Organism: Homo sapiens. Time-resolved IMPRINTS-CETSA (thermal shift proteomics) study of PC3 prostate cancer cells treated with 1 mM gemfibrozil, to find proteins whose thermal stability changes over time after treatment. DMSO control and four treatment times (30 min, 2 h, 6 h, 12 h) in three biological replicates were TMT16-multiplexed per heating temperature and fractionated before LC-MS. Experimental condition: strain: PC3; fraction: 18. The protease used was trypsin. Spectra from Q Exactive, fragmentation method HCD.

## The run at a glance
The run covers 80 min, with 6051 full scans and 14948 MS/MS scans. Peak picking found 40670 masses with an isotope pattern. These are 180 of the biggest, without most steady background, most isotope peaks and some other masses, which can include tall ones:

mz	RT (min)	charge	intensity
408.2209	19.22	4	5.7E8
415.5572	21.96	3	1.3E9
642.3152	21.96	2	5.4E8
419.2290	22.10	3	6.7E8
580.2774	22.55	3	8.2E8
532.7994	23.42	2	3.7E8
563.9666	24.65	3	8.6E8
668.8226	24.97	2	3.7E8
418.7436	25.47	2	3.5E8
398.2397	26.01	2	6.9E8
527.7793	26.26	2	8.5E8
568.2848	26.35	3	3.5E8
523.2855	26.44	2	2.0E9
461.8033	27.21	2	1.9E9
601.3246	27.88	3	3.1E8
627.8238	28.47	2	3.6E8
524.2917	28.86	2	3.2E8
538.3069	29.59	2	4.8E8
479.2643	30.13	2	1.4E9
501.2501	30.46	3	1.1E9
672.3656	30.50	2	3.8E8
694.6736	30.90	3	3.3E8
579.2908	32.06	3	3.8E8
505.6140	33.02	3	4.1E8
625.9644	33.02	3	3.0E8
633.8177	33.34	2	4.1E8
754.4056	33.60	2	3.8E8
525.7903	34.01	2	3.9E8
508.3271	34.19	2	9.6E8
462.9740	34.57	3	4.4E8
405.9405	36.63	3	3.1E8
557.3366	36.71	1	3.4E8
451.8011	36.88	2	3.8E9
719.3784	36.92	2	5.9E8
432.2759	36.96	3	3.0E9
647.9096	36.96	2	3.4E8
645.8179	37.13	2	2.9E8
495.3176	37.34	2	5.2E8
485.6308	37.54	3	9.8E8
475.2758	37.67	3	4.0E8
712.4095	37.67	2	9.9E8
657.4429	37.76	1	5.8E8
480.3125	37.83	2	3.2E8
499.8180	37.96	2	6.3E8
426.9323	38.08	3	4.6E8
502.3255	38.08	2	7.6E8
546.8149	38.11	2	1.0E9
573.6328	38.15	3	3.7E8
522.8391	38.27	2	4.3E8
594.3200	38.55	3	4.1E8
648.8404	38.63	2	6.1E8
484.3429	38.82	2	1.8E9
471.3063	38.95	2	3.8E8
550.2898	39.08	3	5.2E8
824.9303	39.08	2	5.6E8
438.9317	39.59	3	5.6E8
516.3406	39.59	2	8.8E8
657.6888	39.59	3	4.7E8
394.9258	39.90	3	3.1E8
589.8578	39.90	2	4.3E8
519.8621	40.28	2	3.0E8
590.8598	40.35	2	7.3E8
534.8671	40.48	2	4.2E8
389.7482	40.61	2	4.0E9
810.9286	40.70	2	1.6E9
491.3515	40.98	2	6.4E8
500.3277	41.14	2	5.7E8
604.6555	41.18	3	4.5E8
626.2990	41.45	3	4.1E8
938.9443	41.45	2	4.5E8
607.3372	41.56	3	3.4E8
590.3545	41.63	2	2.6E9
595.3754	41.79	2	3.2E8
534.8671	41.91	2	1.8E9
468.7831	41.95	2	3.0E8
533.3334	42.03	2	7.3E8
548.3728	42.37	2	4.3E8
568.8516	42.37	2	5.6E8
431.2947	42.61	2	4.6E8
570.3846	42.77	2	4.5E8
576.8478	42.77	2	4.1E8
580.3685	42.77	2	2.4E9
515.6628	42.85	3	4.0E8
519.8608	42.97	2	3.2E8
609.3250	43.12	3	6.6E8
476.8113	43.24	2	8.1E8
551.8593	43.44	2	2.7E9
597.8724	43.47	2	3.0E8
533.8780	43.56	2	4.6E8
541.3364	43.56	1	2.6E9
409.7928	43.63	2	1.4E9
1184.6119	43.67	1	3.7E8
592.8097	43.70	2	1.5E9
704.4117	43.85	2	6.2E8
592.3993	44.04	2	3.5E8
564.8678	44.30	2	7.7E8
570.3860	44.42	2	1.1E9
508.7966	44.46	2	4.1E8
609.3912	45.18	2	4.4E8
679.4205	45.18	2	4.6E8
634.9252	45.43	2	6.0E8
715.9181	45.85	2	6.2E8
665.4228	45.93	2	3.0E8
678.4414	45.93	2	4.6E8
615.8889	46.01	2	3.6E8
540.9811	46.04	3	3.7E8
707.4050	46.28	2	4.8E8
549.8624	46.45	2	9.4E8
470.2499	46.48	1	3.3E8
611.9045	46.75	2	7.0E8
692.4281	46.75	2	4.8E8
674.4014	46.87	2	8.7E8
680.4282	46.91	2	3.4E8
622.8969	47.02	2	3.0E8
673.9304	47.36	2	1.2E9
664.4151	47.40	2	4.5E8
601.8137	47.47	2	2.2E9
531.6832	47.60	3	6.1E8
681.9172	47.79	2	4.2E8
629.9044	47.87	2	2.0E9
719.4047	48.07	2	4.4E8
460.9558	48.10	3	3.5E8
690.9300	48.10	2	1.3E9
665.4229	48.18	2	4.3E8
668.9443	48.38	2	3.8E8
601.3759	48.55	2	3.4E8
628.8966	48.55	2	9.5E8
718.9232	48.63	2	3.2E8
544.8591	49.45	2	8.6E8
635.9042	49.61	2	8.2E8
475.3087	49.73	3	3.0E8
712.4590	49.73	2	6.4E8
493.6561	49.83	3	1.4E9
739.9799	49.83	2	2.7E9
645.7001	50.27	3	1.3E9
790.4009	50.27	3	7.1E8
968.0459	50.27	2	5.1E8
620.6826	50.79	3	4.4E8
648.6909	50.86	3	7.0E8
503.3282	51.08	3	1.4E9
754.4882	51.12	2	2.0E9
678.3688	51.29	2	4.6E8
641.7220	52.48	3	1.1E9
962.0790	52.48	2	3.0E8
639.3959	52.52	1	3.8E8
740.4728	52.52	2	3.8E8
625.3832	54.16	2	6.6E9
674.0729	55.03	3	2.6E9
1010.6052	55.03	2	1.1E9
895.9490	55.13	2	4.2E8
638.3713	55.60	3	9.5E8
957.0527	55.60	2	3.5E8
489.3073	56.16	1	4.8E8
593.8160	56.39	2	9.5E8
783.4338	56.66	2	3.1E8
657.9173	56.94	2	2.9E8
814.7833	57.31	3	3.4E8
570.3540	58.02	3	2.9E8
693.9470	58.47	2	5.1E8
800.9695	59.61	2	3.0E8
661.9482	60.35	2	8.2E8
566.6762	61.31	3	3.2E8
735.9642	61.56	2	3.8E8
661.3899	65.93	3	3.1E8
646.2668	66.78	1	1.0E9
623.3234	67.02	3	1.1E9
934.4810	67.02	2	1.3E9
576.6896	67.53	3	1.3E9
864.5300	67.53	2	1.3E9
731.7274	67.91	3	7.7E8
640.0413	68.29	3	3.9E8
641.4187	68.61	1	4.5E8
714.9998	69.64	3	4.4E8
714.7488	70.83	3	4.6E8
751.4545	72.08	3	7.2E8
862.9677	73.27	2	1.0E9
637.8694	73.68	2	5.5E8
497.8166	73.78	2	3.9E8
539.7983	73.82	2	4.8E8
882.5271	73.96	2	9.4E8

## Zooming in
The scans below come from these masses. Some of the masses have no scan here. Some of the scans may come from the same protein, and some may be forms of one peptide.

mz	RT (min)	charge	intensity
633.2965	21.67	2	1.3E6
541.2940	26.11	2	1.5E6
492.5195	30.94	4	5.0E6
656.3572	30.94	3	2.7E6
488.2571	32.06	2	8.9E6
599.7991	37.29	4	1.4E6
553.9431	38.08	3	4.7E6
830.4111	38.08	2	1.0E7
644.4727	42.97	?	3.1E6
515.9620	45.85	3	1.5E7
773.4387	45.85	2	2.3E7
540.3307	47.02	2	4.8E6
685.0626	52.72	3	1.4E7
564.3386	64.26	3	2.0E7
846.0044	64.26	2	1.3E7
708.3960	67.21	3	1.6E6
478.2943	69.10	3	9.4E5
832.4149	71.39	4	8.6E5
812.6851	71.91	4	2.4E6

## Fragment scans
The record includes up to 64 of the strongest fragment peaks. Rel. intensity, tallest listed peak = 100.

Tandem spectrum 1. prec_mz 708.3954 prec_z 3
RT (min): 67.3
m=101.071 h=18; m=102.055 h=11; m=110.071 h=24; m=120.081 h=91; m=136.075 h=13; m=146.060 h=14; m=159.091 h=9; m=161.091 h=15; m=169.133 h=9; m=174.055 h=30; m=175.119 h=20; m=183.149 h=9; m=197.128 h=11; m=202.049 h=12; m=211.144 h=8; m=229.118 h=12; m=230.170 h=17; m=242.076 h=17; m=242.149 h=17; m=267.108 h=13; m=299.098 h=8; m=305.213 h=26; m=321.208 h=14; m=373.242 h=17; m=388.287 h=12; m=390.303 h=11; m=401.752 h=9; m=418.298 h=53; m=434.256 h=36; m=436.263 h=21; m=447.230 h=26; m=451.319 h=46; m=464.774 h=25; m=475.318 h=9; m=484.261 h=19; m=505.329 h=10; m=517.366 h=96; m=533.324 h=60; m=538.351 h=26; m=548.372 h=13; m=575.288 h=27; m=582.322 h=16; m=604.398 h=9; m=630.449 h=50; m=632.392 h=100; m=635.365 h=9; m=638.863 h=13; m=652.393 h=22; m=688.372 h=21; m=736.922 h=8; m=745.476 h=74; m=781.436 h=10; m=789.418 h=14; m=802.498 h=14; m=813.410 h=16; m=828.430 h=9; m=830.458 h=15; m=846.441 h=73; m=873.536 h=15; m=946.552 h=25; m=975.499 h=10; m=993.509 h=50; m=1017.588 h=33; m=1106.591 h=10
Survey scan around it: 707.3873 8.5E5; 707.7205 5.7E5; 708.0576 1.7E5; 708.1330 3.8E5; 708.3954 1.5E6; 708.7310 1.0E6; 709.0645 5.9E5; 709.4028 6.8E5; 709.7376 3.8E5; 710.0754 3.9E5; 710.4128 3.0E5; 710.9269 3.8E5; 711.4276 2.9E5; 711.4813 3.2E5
Assignment: [TMTpro]-IVIDGSGALFGTLQGNTR (99%)
From: Eukaryotic peptide chain release factor subunit 1 (ETF1, P62495)
Explained peaks:
- y1, 175.12
- y4, 447.23
- y5, 575.29
- y6, 688.37
- y7, 789.42
- y8, 846.44
- y9, 993.51
- y10, 1106.59
- b1, 418.30
- b2, 517.37
- b3, 630.45
- b4, 745.48
- b5, 802.50
- b7, 946.55
- b8, 1017.59
- y8-H2O, 828.43
- y9-H2O, 975.50
- a1, 390.30
- int ID, 229.12
- int LQ, 242.15
- imm(Q), 101.07
- imm(F), 120.08
- tag ion, 305.21

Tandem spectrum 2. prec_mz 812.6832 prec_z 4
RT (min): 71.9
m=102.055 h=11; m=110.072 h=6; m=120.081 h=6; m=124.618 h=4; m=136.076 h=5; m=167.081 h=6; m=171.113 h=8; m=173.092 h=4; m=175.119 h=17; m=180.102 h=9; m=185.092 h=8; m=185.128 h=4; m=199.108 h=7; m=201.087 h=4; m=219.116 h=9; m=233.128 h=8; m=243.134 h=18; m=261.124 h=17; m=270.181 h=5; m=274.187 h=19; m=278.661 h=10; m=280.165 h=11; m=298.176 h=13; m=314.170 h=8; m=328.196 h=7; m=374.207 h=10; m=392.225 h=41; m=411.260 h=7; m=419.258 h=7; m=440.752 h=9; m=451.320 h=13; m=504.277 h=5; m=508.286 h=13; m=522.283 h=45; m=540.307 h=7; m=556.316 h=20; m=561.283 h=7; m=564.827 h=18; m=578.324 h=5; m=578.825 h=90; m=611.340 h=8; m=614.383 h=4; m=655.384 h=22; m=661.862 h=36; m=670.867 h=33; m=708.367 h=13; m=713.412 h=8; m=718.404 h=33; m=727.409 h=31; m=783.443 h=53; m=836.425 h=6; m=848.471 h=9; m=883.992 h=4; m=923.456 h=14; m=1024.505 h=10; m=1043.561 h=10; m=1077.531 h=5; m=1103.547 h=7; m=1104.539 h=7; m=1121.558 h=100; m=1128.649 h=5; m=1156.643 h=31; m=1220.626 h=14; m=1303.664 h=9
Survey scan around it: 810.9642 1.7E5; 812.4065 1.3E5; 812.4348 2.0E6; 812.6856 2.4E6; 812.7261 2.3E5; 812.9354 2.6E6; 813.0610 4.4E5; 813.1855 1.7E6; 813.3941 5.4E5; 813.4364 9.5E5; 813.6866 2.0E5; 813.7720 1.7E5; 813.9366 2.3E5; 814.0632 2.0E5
Assignment: [TMTpro]-NHVQPYIPSILEALM[Oxidation]VPTSQGFTEVR at M+1 (99%)
From: Protein Niban 2 (NIBAN2, Q96TA1)
Explained peaks:
- y1, 175.12
- y2, 274.19
- y4, 504.28
- y6, 708.37
- y7, 836.43
- y8, 923.46
- y9, 1024.51
- y10, 1121.56
- y10²⁺, 561.28
- y11, 1220.63
- b1, 419.26
- b2, 556.32
- b2²⁺, 278.66
- b3, 655.38
- b3²⁺, 328.20
- b4, 783.44
- b4²⁺, 392.23
- b5²⁺, 440.75
- b6, 1043.56
- b6²⁺, 522.28
- b7, 1156.64
- b7²⁺, 578.83
- b9²⁺, 670.87
- b10²⁺, 727.41
- b12²⁺, 848.47
- b13²⁺, 883.99
- y10-H2O, 1103.55
- y10-NH3, 1104.54
- y12-CH4SO, 1303.66
- b9-H2O²⁺, 661.86
- b10-H2O²⁺, 718.40
- a7, 1128.65
- int PS-H2O, 167.08
- int PT-CO, 171.11
- int EA-CO, 173.09
- int PS, 185.09
- int AL, 185.13
- int PT, 199.11
- int EA, 201.09
- int PY-CO, 233.13
- int LE, 243.13
- int PY, 261.12
- int IPS-H2O, 280.17
- int IPS, 298.18
- int LEA, 314.17
- int PYI, 374.21
- int IPSI, 411.26
- int PSILEA, 611.34
- imm(E), 102.06
- imm(H), 110.07
- imm(F), 120.08
- imm(Y), 136.08

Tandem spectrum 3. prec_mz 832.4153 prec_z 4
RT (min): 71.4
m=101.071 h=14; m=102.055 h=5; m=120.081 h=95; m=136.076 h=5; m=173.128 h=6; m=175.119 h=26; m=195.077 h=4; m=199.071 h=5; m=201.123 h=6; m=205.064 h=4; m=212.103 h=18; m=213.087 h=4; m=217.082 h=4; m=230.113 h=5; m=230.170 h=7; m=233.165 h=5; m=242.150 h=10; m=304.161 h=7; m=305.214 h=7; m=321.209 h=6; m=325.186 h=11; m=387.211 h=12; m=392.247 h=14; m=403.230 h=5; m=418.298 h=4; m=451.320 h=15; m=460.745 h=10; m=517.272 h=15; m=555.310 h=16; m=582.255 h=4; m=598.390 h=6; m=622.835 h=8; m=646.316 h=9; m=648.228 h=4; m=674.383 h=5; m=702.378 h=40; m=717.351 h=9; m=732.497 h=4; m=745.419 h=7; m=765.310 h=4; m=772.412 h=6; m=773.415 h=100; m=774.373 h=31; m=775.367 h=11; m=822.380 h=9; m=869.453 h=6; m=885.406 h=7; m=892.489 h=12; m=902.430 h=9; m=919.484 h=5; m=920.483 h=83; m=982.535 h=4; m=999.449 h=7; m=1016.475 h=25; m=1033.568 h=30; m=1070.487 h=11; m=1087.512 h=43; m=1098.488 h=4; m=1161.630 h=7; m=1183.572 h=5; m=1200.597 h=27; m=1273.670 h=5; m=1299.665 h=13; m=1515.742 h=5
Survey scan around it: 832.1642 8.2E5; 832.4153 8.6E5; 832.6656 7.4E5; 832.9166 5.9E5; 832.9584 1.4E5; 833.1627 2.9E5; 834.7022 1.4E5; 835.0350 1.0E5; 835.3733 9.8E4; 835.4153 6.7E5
Assignment: [TMTpro]-SYFAFLQTVTGSGM[Oxidation]SEVIANQGAENVER at M+1 (99%)
From: Exportin-T (XPOT, O43592)
Explained peaks:
- y1, 175.12
- y2, 304.16
- y3, 403.23
- y4, 517.27
- y5, 646.32
- y6, 717.35
- y7, 774.37
- y8, 902.43
- y9, 1016.48
- y10, 1087.51
- y11, 1200.60
- y12, 1299.67
- y14, 1515.74
- b1, 392.25
- b2, 555.31
- b3, 702.38
- b4, 773.42
- b5, 920.48
- b6, 1033.57
- b7, 1161.63
- y8-NH3, 885.41
- y9-NH3, 999.45
- y10-NH3, 1070.49
- y11-NH3, 1183.57
- a3, 674.38
- a4, 745.42
- a5, 892.49
- int TV-CO, 173.13
- int SE-H2O, 199.07
- int TV, 201.12
- int GM[Oxidation], 205.06
- int QT-H2O, 212.10
- int SE, 217.08
- int QT, 230.11
- int LQ, 242.15
- imm(Q), 101.07
- imm(E), 102.06
- imm(F), 120.08
- imm(Y), 136.08
- tag ion, 305.21

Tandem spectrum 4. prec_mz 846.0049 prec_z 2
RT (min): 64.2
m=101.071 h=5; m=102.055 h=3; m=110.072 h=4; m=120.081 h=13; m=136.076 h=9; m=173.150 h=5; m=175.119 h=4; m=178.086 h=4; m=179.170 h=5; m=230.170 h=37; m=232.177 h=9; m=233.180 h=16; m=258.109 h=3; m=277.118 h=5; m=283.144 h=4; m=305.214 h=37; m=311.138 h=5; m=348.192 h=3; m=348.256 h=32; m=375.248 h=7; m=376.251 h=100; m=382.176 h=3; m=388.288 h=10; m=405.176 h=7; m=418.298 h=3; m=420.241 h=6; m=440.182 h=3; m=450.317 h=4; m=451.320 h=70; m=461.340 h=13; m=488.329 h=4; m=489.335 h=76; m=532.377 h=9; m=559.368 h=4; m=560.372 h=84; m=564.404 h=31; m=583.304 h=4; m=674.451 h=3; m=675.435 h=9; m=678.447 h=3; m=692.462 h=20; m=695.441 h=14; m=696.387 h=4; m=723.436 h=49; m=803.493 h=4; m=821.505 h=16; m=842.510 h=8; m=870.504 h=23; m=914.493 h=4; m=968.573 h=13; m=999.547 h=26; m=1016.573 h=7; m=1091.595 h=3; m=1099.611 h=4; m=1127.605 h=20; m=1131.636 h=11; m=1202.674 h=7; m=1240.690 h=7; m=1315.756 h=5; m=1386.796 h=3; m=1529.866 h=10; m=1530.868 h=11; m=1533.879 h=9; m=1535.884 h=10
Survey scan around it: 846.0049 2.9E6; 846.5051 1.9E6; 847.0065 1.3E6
Assignment: [TMTpro]-ALAYFEQLK[TMTpro] (99%)
From: Exportin-T (XPOT, O43592)
Explained peaks:
- y1, 451.32
- y2, 564.40
- y3, 692.46
- y4, 821.51
- y5, 968.57
- y6, 1131.64
- y7, 1202.67
- y8, 1315.76
- b1, 376.25
- b2, 489.34
- b3, 560.37
- b4, 723.44
- b5, 870.50
- b6, 999.55
- b7, 1127.61
- b8, 1240.69
- y3-H2O, 674.45
- y3-NH3, 675.44
- y4-H2O, 803.49
- a1, 348.26
- a2, 461.34
- a3, 532.38
- a4, 695.44
- a5, 842.51
- a7, 1099.61
- int EQ, 258.11
- int FE, 277.12
- int YF-CO, 283.14
- int YF, 311.14
- int LAY, 348.19
- int AYF, 382.18
- int FEQ, 405.18
- int YFE, 440.18
- imm(Q), 101.07
- imm(E), 102.06
- imm(F), 120.08
- imm(Y), 136.08
- tag ion, 305.21

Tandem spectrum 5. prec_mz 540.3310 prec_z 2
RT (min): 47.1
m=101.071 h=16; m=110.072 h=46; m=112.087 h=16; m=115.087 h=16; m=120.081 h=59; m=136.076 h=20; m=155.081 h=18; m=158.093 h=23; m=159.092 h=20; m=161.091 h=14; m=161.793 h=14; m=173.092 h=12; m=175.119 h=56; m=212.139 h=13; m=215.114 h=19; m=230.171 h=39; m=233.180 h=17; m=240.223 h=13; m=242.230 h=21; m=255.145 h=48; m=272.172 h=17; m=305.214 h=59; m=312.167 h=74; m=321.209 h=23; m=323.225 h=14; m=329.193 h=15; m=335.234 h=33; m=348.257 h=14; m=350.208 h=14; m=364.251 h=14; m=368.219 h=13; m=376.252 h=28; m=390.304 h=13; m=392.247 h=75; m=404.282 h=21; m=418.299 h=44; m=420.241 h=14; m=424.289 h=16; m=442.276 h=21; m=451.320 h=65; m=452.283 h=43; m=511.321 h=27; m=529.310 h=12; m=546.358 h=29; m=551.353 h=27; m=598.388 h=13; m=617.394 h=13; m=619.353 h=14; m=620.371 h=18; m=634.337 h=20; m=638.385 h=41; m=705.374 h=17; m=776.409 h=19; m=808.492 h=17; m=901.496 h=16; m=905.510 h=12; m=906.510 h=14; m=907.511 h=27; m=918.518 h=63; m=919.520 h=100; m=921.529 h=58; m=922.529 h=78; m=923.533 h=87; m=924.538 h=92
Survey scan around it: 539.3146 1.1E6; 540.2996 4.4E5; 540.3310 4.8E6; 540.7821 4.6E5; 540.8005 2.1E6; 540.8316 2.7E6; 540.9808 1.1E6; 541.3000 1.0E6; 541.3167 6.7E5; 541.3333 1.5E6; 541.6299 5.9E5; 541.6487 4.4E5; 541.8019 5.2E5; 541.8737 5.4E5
Assignment: [TMTpro]-FVSIGPR (99%)
From: Nuclear factor 1 X-type (NFIX, Q14938)
Explained peaks:
- y1, 175.12
- y2, 272.17
- y3, 329.19
- y4, 442.28
- y5, 529.31
- b1, 452.28
- b2, 551.35
- b3, 638.39
- b5, 808.49
- y1-NH3, 158.09
- y2-NH3, 255.15
- y3-NH3, 312.17
- b3-H2O, 620.37
- a1, 424.29
- imm(R-NH3), 112.09
- imm(F), 120.08
- tag ion, 305.21

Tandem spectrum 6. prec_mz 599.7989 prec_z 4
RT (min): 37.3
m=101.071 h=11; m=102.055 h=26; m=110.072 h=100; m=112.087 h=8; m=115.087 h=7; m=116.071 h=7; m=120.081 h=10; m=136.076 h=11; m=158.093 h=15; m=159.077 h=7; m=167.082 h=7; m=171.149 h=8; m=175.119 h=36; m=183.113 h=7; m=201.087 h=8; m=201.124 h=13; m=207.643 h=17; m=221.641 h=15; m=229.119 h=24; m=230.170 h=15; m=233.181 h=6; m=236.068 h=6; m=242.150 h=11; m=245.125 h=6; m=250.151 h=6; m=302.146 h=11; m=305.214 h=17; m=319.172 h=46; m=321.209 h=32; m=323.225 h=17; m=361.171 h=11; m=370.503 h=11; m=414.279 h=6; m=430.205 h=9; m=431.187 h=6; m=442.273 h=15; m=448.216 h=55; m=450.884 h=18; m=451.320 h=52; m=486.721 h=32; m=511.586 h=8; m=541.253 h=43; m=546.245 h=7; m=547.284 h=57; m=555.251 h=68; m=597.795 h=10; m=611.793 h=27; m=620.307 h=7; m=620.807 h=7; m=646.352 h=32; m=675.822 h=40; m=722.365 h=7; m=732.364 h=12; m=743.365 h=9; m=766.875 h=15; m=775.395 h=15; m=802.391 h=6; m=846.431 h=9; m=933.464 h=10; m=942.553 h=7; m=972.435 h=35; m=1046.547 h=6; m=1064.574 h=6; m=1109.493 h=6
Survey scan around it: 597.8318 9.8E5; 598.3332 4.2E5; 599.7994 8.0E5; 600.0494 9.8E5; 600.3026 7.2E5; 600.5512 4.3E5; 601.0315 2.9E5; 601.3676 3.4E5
Assignment: [TMTpro]-HGEDNDHLQLSAEVVEGSR (99%)
From: E3 ubiquitin-protein ligase Praja-2 (PJA2, O43164)
Explained peaks:
- y1, 175.12
- y3, 319.17
- y4, 448.22
- y5, 547.28
- y6, 646.35
- y7, 775.40
- y8, 846.43
- y9, 933.46
- y10, 1046.55
- b1, 442.27
- b1²⁺, 221.64
- b2²⁺, 250.15
- b4, 743.37
- b6, 972.44
- b6²⁺, 486.72
- b7, 1109.49
- b7²⁺, 555.25
- b7³⁺, 370.50
- b8²⁺, 611.79
- b9²⁺, 675.82
- b9³⁺, 450.88
- b10²⁺, 732.36
- y1-NH3, 158.09
- y2-NH3, 245.13
- y3-NH3, 302.15
- y4-H2O, 430.21
- y4-NH3, 431.19
- b7-H2O²⁺, 546.25
- b11-H2O²⁺, 766.88
- b12-H2O²⁺, 802.39
- a1, 414.28
- int SA, 159.08
- int LS-H2O, 183.11
- int AE, 201.09
- int LS, 201.12
- int EV, 229.12
- int LQ, 242.15
- imm(Q), 101.07
- imm(E), 102.06
- imm(H), 110.07
- imm(R-NH3), 112.09
- tag ion, 305.21

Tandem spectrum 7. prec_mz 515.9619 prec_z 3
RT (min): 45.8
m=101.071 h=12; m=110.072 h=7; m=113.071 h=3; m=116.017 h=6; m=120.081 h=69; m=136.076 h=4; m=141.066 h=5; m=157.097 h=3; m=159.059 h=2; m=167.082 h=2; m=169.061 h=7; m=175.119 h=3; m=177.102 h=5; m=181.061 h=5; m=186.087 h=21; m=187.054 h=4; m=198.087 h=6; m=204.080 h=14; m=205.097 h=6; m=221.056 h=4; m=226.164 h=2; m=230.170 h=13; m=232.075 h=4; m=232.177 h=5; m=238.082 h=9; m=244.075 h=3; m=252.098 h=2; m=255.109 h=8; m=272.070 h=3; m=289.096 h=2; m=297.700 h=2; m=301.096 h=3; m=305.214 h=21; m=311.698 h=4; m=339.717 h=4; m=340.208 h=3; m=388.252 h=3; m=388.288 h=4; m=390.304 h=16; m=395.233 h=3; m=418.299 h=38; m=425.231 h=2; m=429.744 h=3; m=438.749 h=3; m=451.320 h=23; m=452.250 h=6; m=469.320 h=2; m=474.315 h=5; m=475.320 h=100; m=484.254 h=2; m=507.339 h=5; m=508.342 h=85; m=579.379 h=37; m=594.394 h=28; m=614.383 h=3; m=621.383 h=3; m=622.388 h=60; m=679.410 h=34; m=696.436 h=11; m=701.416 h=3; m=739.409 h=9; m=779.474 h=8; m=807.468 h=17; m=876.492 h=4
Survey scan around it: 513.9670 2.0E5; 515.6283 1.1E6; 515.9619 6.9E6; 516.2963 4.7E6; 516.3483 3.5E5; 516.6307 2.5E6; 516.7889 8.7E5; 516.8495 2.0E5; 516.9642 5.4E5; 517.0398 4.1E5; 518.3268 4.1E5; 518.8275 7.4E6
Assignment: [TMTpro]-IGFGQC[Carbamidomethyl]AGK[TMTpro] (99%)
From: Fumarylacetoacetase (FAH, P16930)
Explained peaks:
- y1, 451.32
- y1²⁺, 226.16
- y2, 508.34
- y3, 579.38
- y4, 739.41
- b1, 418.30
- b2, 475.32
- b3, 622.39
- b4, 679.41
- b5, 807.47
- a1, 390.30
- a3, 594.39
- a5, 779.47
- int GF-CO, 177.10
- int GQ, 186.09
- int C[Carbamidomethyl]A-CO, 204.08
- int GF, 205.10
- int C[Carbamidomethyl]A, 232.08
- int QC[Carbamidomethyl], 289.10
- imm(Q), 101.07
- imm(F), 120.08
- tag ion, 305.21

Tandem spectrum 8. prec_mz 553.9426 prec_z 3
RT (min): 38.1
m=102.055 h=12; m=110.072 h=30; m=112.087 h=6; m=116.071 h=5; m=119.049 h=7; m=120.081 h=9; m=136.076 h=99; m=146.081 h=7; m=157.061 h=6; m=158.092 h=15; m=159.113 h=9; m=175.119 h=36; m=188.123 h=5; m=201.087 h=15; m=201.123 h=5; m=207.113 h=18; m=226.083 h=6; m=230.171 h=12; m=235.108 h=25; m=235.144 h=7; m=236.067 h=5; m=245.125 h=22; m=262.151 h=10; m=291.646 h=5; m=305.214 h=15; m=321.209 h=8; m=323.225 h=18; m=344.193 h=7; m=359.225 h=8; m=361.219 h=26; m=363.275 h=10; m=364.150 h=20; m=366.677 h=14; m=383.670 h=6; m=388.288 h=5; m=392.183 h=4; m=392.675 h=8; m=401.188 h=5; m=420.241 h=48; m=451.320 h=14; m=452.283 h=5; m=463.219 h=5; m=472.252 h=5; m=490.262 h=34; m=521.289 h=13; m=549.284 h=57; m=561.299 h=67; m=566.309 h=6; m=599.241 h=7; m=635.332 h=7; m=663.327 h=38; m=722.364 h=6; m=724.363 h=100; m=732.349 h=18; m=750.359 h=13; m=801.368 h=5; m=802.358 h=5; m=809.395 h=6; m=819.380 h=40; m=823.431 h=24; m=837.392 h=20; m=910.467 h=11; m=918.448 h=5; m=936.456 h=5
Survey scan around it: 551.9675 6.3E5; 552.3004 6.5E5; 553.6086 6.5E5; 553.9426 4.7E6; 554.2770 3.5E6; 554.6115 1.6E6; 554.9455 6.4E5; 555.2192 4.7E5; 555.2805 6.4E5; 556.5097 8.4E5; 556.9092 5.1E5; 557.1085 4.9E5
Assignment: [TMTpro]-DENSSVYAEVSR (99%)
From: Tubulin--tyrosine ligase (TTL, Q8NG68)
Explained peaks:
- y1, 175.12
- y2, 262.15
- y3, 361.22
- y4, 490.26
- y5, 561.30
- y6, 724.36
- y7, 823.43
- y8, 910.47
- b1, 420.24
- b2, 549.28
- b3, 663.33
- b4, 750.36
- b5, 837.39
- b6, 936.46
- y1-NH3, 158.09
- y2-NH3, 245.13
- y3-NH3, 344.19
- y4-H2O, 472.25
- b4-H2O, 732.35
- b5-H2O, 819.38
- b6-H2O, 918.45
- a2, 521.29
- a3, 635.33
- a4, 722.36
- a5, 809.40
- int AE, 201.09
- int YA-CO, 207.11
- int YA, 235.11
- int YAE, 364.15
- int VYAE, 463.22
- imm(E), 102.06
- imm(R-NH3), 112.09
- imm(Y), 136.08
- tag ion, 305.21

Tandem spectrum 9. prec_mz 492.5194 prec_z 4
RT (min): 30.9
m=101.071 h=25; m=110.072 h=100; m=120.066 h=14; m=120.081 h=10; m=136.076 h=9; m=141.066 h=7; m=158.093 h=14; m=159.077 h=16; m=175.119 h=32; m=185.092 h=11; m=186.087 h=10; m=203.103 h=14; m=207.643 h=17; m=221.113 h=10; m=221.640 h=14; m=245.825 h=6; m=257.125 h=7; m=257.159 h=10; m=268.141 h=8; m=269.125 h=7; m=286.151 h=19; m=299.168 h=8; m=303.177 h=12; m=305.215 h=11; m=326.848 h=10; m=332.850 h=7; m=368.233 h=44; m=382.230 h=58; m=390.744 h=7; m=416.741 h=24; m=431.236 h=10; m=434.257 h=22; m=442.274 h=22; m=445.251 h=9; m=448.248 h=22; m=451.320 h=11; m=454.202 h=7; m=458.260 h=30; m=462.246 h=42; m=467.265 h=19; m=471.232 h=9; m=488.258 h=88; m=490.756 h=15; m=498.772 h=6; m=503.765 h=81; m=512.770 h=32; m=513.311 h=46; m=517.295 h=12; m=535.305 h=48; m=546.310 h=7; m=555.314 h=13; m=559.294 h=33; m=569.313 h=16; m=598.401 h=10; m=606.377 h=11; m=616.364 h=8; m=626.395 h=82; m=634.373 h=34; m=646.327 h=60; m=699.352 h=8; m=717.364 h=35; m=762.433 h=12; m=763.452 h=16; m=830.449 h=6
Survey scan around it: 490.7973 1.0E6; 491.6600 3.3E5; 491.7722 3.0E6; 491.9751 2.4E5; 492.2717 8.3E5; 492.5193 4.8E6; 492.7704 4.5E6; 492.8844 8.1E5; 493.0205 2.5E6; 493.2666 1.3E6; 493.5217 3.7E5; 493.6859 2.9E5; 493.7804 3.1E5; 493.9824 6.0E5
Assignment: [TMTpro]-HALHC[Carbamidomethyl]TILASAGQQR (99%)
From: COP9 signalosome complex subunit 4 (COPS4, Q9BT78)
Explained peaks:
- y1, 175.12
- y2, 303.18
- y3, 431.24
- y4, 488.26
- y5, 559.29
- y6, 646.33
- y7, 717.36
- y8, 830.45
- b1, 442.27
- b1²⁺, 221.64
- b2, 513.31
- b2²⁺, 257.16
- b3, 626.40
- b4, 763.45
- b4²⁺, 382.23
- b5²⁺, 462.25
- b6²⁺, 512.77
- b7²⁺, 569.31
- y1-NH3, 158.09
- y2-NH3, 286.15
- y4-NH3, 471.23
- y7-H2O, 699.35
- b6-H2O²⁺, 503.77
- a3, 598.40
- int AS-H2O, 141.07
- int AS, 159.08
- int GQ, 186.09
- int QQ, 257.13
- imm(Q), 101.07
- imm(H), 110.07
- tag ion, 305.22

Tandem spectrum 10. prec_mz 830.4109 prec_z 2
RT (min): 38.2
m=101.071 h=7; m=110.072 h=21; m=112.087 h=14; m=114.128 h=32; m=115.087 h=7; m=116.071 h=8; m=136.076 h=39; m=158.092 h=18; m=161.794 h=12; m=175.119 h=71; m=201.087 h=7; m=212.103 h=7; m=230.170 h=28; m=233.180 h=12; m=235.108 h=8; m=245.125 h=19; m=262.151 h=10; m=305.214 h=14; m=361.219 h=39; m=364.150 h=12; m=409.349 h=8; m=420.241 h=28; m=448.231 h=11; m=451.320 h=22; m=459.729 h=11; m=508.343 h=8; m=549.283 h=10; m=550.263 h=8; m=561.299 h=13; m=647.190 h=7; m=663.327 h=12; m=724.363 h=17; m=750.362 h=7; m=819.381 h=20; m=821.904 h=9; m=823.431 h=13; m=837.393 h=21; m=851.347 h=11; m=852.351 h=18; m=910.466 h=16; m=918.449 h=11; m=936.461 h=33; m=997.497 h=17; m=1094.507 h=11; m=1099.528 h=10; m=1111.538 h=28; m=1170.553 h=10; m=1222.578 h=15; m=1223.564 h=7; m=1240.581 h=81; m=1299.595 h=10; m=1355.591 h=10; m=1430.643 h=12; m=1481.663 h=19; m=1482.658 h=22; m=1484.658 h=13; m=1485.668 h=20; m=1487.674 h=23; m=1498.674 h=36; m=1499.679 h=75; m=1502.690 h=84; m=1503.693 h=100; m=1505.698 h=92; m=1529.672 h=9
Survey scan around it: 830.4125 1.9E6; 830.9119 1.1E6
Same neutral mass as scan 8, in a different charge state and at about the same time. The peaks in common include that scan's b6, y1, y2, y3, y5, y6, y7 and y8.
Assignment: [TMTpro]-DENSSVYAEVSR (99%)
From: Tubulin--tyrosine ligase (TTL, Q8NG68)
Explained peaks:
- y1, 175.12
- y2, 262.15
- y3, 361.22
- y5, 561.30
- y6, 724.36
- y7, 823.43
- y8, 910.47
- y9, 997.50
- y10, 1111.54
- y11, 1240.58
- b1, 420.24
- b2, 549.28
- b3, 663.33
- b4, 750.36
- b5, 837.39
- b6, 936.46
- b7, 1099.53
- b8, 1170.55
- b9, 1299.60
- y1-NH3, 158.09
- y2-NH3, 245.13
- y10-NH3, 1094.51
- y11-H2O, 1222.58
- y11-NH3, 1223.56
- b5-H2O, 819.38
- b6-H2O, 918.45
- precursor-NH3²⁺, 821.90
- int AE, 201.09
- int YA, 235.11
- int YAE, 364.15
- imm(R-NH3), 112.09
- imm(Y), 136.08
- tag ion, 305.21

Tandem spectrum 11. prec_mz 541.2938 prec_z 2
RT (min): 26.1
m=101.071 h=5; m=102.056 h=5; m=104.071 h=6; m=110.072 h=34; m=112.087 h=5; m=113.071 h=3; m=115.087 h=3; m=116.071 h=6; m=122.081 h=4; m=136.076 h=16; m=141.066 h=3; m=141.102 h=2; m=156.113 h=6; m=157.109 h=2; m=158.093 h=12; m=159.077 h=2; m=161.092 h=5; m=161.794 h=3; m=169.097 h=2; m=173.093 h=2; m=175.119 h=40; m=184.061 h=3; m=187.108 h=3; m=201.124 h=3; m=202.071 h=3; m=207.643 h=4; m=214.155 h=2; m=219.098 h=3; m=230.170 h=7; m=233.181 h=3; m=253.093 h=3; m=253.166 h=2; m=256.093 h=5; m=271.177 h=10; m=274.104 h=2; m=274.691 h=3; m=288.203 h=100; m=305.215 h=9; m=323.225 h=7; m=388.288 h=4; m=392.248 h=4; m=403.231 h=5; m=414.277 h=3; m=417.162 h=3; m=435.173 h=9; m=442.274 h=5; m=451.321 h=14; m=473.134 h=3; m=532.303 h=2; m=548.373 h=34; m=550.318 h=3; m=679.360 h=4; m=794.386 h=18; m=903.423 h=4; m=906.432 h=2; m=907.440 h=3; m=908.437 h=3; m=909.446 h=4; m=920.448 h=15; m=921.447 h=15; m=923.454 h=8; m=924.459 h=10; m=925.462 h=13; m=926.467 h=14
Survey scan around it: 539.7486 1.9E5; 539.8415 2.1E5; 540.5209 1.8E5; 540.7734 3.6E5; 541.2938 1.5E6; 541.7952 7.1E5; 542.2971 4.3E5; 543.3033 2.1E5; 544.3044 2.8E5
Assignment: [TMTpro]-SGTEDLR (50%) or [TMTpro]-SGTEDIR (5%) or something else (45%)
Leucine and isoleucine cannot be told apart here.
From: EH domain-binding protein 1 (EHBP1, Q8NDI1) (or a close relative), if the peptide is right
Explained peaks (top candidate):
- y1, 175.12
- y2, 288.20
- y3, 403.23
- b1, 392.25
- b3, 550.32
- b4, 679.36
- b5, 794.39
- y1-H2O, 157.11
- y1-NH3, 158.09
- y2-NH3, 271.18
- b3-H2O, 532.30
- imm(E), 102.06
- imm(R-NH3), 112.09
- tag ion, 305.22

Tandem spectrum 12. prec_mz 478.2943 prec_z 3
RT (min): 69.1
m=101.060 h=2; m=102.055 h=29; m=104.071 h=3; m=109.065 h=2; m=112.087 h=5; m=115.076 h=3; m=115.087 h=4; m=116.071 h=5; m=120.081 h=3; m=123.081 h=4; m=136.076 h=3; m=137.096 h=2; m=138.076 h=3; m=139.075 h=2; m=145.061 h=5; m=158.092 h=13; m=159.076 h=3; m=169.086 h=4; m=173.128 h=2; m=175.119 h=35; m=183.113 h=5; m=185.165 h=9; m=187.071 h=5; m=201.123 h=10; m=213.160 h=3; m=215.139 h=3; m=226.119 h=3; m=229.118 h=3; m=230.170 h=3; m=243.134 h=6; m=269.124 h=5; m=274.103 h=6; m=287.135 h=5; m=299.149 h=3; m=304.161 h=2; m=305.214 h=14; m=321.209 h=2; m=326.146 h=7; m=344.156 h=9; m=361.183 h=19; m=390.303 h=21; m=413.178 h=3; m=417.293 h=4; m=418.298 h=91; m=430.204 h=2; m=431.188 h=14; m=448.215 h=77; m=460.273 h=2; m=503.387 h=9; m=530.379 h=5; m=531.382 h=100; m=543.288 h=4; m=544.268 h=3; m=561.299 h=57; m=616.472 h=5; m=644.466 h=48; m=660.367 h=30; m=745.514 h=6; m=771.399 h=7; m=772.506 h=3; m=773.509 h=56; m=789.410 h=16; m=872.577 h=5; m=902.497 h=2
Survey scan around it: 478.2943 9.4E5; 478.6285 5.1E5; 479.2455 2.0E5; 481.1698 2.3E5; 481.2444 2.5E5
Assignment: no reliable match

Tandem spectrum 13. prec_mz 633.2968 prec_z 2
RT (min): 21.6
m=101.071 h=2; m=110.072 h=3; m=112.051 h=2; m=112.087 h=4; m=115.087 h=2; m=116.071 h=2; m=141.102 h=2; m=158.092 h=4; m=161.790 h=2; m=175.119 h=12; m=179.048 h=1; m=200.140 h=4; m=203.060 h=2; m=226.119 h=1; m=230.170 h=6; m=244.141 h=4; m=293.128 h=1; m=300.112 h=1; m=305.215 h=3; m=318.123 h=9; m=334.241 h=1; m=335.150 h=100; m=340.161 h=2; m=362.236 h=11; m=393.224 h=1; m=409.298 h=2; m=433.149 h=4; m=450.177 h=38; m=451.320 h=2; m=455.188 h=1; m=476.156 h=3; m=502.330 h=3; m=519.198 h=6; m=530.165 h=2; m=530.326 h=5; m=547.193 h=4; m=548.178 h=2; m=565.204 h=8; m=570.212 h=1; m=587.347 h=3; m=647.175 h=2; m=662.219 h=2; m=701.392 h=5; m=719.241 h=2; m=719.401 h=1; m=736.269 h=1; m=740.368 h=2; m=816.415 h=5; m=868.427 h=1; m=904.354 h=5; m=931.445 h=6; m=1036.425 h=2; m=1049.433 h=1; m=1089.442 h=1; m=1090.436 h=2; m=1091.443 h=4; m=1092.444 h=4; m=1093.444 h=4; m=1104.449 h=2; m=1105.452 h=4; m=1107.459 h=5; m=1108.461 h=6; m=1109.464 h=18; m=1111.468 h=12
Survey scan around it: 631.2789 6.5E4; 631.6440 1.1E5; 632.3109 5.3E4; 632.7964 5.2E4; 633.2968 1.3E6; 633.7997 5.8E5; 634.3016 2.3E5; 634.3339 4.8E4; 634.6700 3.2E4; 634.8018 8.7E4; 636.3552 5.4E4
Assignment: [TMTpro]-GPAGNN[Deamidated]DC[Carbamidomethyl]R (99%)
From: Serine/arginine-rich splicing factor 1 (SRSF1, Q07955)
Explained peaks:
- y1, 175.12
- y2, 335.15
- y3, 450.18
- y4, 565.20
- y6, 736.27
- y8, 904.35
- b1, 362.24
- b3, 530.33
- b4, 587.35
- b5, 701.39
- b6, 816.42
- b7, 931.45
- y1-NH3, 158.09
- y2-NH3, 318.12
- y3-NH3, 433.15
- y4-H2O, 547.19
- y4-NH3, 548.18
- y5-NH3, 662.22
- y6-NH3, 719.24
- a1, 334.24
- a3, 502.33
- int PAG, 226.12
- int PAGN, 340.16
- int PAGNN[Deamidated], 455.19
- int PAGNN[Deamidated]D, 570.21
- imm(R-NH3), 112.09
- tag ion, 305.22

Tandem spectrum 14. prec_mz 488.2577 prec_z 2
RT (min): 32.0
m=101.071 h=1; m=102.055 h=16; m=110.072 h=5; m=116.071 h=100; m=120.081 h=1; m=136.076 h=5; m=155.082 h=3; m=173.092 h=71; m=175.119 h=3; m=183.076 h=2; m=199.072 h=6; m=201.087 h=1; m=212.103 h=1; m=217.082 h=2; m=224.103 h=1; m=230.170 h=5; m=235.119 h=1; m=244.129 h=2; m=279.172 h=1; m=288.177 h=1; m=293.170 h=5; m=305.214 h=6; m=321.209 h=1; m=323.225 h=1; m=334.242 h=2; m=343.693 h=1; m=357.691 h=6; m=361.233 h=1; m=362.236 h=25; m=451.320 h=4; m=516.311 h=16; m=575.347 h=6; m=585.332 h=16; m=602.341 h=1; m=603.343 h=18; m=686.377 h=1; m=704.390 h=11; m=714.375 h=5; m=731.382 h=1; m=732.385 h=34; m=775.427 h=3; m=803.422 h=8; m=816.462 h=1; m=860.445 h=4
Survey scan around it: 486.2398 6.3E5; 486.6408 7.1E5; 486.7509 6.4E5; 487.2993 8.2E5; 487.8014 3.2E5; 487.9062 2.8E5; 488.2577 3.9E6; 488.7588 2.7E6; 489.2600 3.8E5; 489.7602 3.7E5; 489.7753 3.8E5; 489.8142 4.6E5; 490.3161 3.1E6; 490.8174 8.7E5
Assignment: [TMTpro]-GPGSEAGP (99%)
From: Catechol O-methyltransferase (COMT, P21964)
Explained peaks:
- y1, 116.07
- y2, 173.09
- y3, 244.13
- b1, 362.24
- b3, 516.31
- b4, 603.34
- b5, 732.39
- b6, 803.42
- b7, 860.45
- y2-H2O, 155.08
- b4-H2O, 585.33
- b5-H2O, 714.38
- a1, 334.24
- a4, 575.35
- a5, 704.39
- a6, 775.43
- int EA-H2O, 183.08
- int SE-H2O, 199.07
- int EA, 201.09
- int SE, 217.08
- imm(E), 102.06
- tag ion, 305.21

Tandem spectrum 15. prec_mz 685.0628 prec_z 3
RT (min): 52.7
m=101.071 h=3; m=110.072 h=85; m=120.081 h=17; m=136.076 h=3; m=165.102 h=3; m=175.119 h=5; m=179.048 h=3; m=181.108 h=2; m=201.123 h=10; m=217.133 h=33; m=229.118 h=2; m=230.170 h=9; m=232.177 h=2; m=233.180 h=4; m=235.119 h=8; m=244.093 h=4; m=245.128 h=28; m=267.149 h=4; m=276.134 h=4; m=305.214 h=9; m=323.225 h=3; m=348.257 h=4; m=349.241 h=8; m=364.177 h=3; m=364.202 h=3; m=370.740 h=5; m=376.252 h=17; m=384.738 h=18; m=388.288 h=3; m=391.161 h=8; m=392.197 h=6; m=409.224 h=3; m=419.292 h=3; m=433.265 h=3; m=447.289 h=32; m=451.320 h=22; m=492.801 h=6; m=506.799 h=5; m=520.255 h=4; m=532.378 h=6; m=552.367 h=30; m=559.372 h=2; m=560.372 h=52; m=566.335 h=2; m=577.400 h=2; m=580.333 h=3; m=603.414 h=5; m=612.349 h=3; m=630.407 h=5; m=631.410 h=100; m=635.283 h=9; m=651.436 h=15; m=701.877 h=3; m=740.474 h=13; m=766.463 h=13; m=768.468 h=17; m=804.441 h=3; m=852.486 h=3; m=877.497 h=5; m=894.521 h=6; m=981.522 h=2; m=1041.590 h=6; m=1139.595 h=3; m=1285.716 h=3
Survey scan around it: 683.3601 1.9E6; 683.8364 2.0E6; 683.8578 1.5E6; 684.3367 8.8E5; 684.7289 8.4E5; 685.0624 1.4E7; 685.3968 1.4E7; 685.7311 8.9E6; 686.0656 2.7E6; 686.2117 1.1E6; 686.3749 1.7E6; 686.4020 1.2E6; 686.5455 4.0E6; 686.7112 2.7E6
Assignment: [TMTpro]-AALAHPFFQDVTK[TMTpro] (99%)
From: Cyclin-dependent kinase 2 (CDK2, P24941)
Explained peaks:
- y1, 451.32
- y2, 552.37
- y3, 651.44
- y4, 766.46
- y5, 894.52
- y6, 1041.59
- y8, 1285.72
- b1, 376.25
- b2, 447.29
- b3, 560.37
- b4, 631.41
- b5, 768.47
- b5²⁺, 384.74
- b6²⁺, 433.27
- b7²⁺, 506.80
- b8²⁺, 580.33
- b10²⁺, 701.88
- y5-NH3, 877.50
- a1, 348.26
- a2, 419.29
- a3, 532.38
- a4, 603.41
- a5, 740.47
- int VT, 201.12
- int PF-CO, 217.13
- int HP, 235.12
- int QD, 244.09
- int PF, 245.13
- int FQ, 276.13
- int FQD, 391.16
- int PFF, 392.20
- int PFFQ, 520.26
- int PFFQD, 635.28
- imm(Q), 101.07
- imm(H), 110.07
- imm(F), 120.08
- tag ion, 305.21

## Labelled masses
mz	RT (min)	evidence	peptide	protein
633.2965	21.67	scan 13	[TMTpro]-GPAGNN[Deamidated]DC[Carbamidomethyl]R	SRSF1
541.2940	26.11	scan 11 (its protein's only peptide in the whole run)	[TMTpro]-SGTEDLR (uncertain)	EHBP1 (or a close relative), if the peptide is right (rests on one peptide)
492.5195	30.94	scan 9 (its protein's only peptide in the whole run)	[TMTpro]-HALHC[Carbamidomethyl]TILASAGQQR	COPS4 (rests on one peptide)
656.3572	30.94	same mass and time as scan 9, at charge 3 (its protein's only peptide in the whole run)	[TMTpro]-HALHC[Carbamidomethyl]TILASAGQQR	COPS4 (rests on one peptide)
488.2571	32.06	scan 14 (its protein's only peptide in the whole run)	[TMTpro]-GPGSEAGP	COMT (rests on one peptide)
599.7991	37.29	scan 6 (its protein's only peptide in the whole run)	[TMTpro]-HGEDNDHLQLSAEVVEGSR	PJA2 (rests on one peptide)
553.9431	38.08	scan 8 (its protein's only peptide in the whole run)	[TMTpro]-DENSSVYAEVSR	TTL (rests on one peptide)
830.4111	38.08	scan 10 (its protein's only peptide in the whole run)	[TMTpro]-DENSSVYAEVSR	TTL (rests on one peptide)
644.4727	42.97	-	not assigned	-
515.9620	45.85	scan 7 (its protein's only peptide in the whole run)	[TMTpro]-IGFGQC[Carbamidomethyl]AGK[TMTpro]	FAH (rests on one peptide)
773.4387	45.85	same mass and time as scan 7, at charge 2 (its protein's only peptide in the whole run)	[TMTpro]-IGFGQC[Carbamidomethyl]AGK[TMTpro]	FAH (rests on one peptide)
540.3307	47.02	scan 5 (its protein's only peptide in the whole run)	[TMTpro]-FVSIGPR	NFIX (rests on one peptide)
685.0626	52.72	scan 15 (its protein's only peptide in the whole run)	[TMTpro]-AALAHPFFQDVTK[TMTpro]	CDK2 (rests on one peptide)
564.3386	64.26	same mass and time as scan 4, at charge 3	[TMTpro]-ALAYFEQLK[TMTpro]	XPOT
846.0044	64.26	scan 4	[TMTpro]-ALAYFEQLK[TMTpro]	XPOT
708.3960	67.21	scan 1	[TMTpro]-IVIDGSGALFGTLQGNTR	ETF1
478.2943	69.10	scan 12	not assigned	-
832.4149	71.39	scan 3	[TMTpro]-SYFAFLQTVTGSGM[Oxidation]SEVIANQGAENVER at M+1	XPOT
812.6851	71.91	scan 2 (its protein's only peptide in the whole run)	[TMTpro]-NHVQPYIPSILEALM[Oxidation]VPTSQGFTEVR at M+1	NIBAN2 (rests on one peptide)

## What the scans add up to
- Scans 3 and 4: 2 peptides of Exportin-T (XPOT, O43592). These scans cover residues 21-29 and 797-824 of its 962 residues.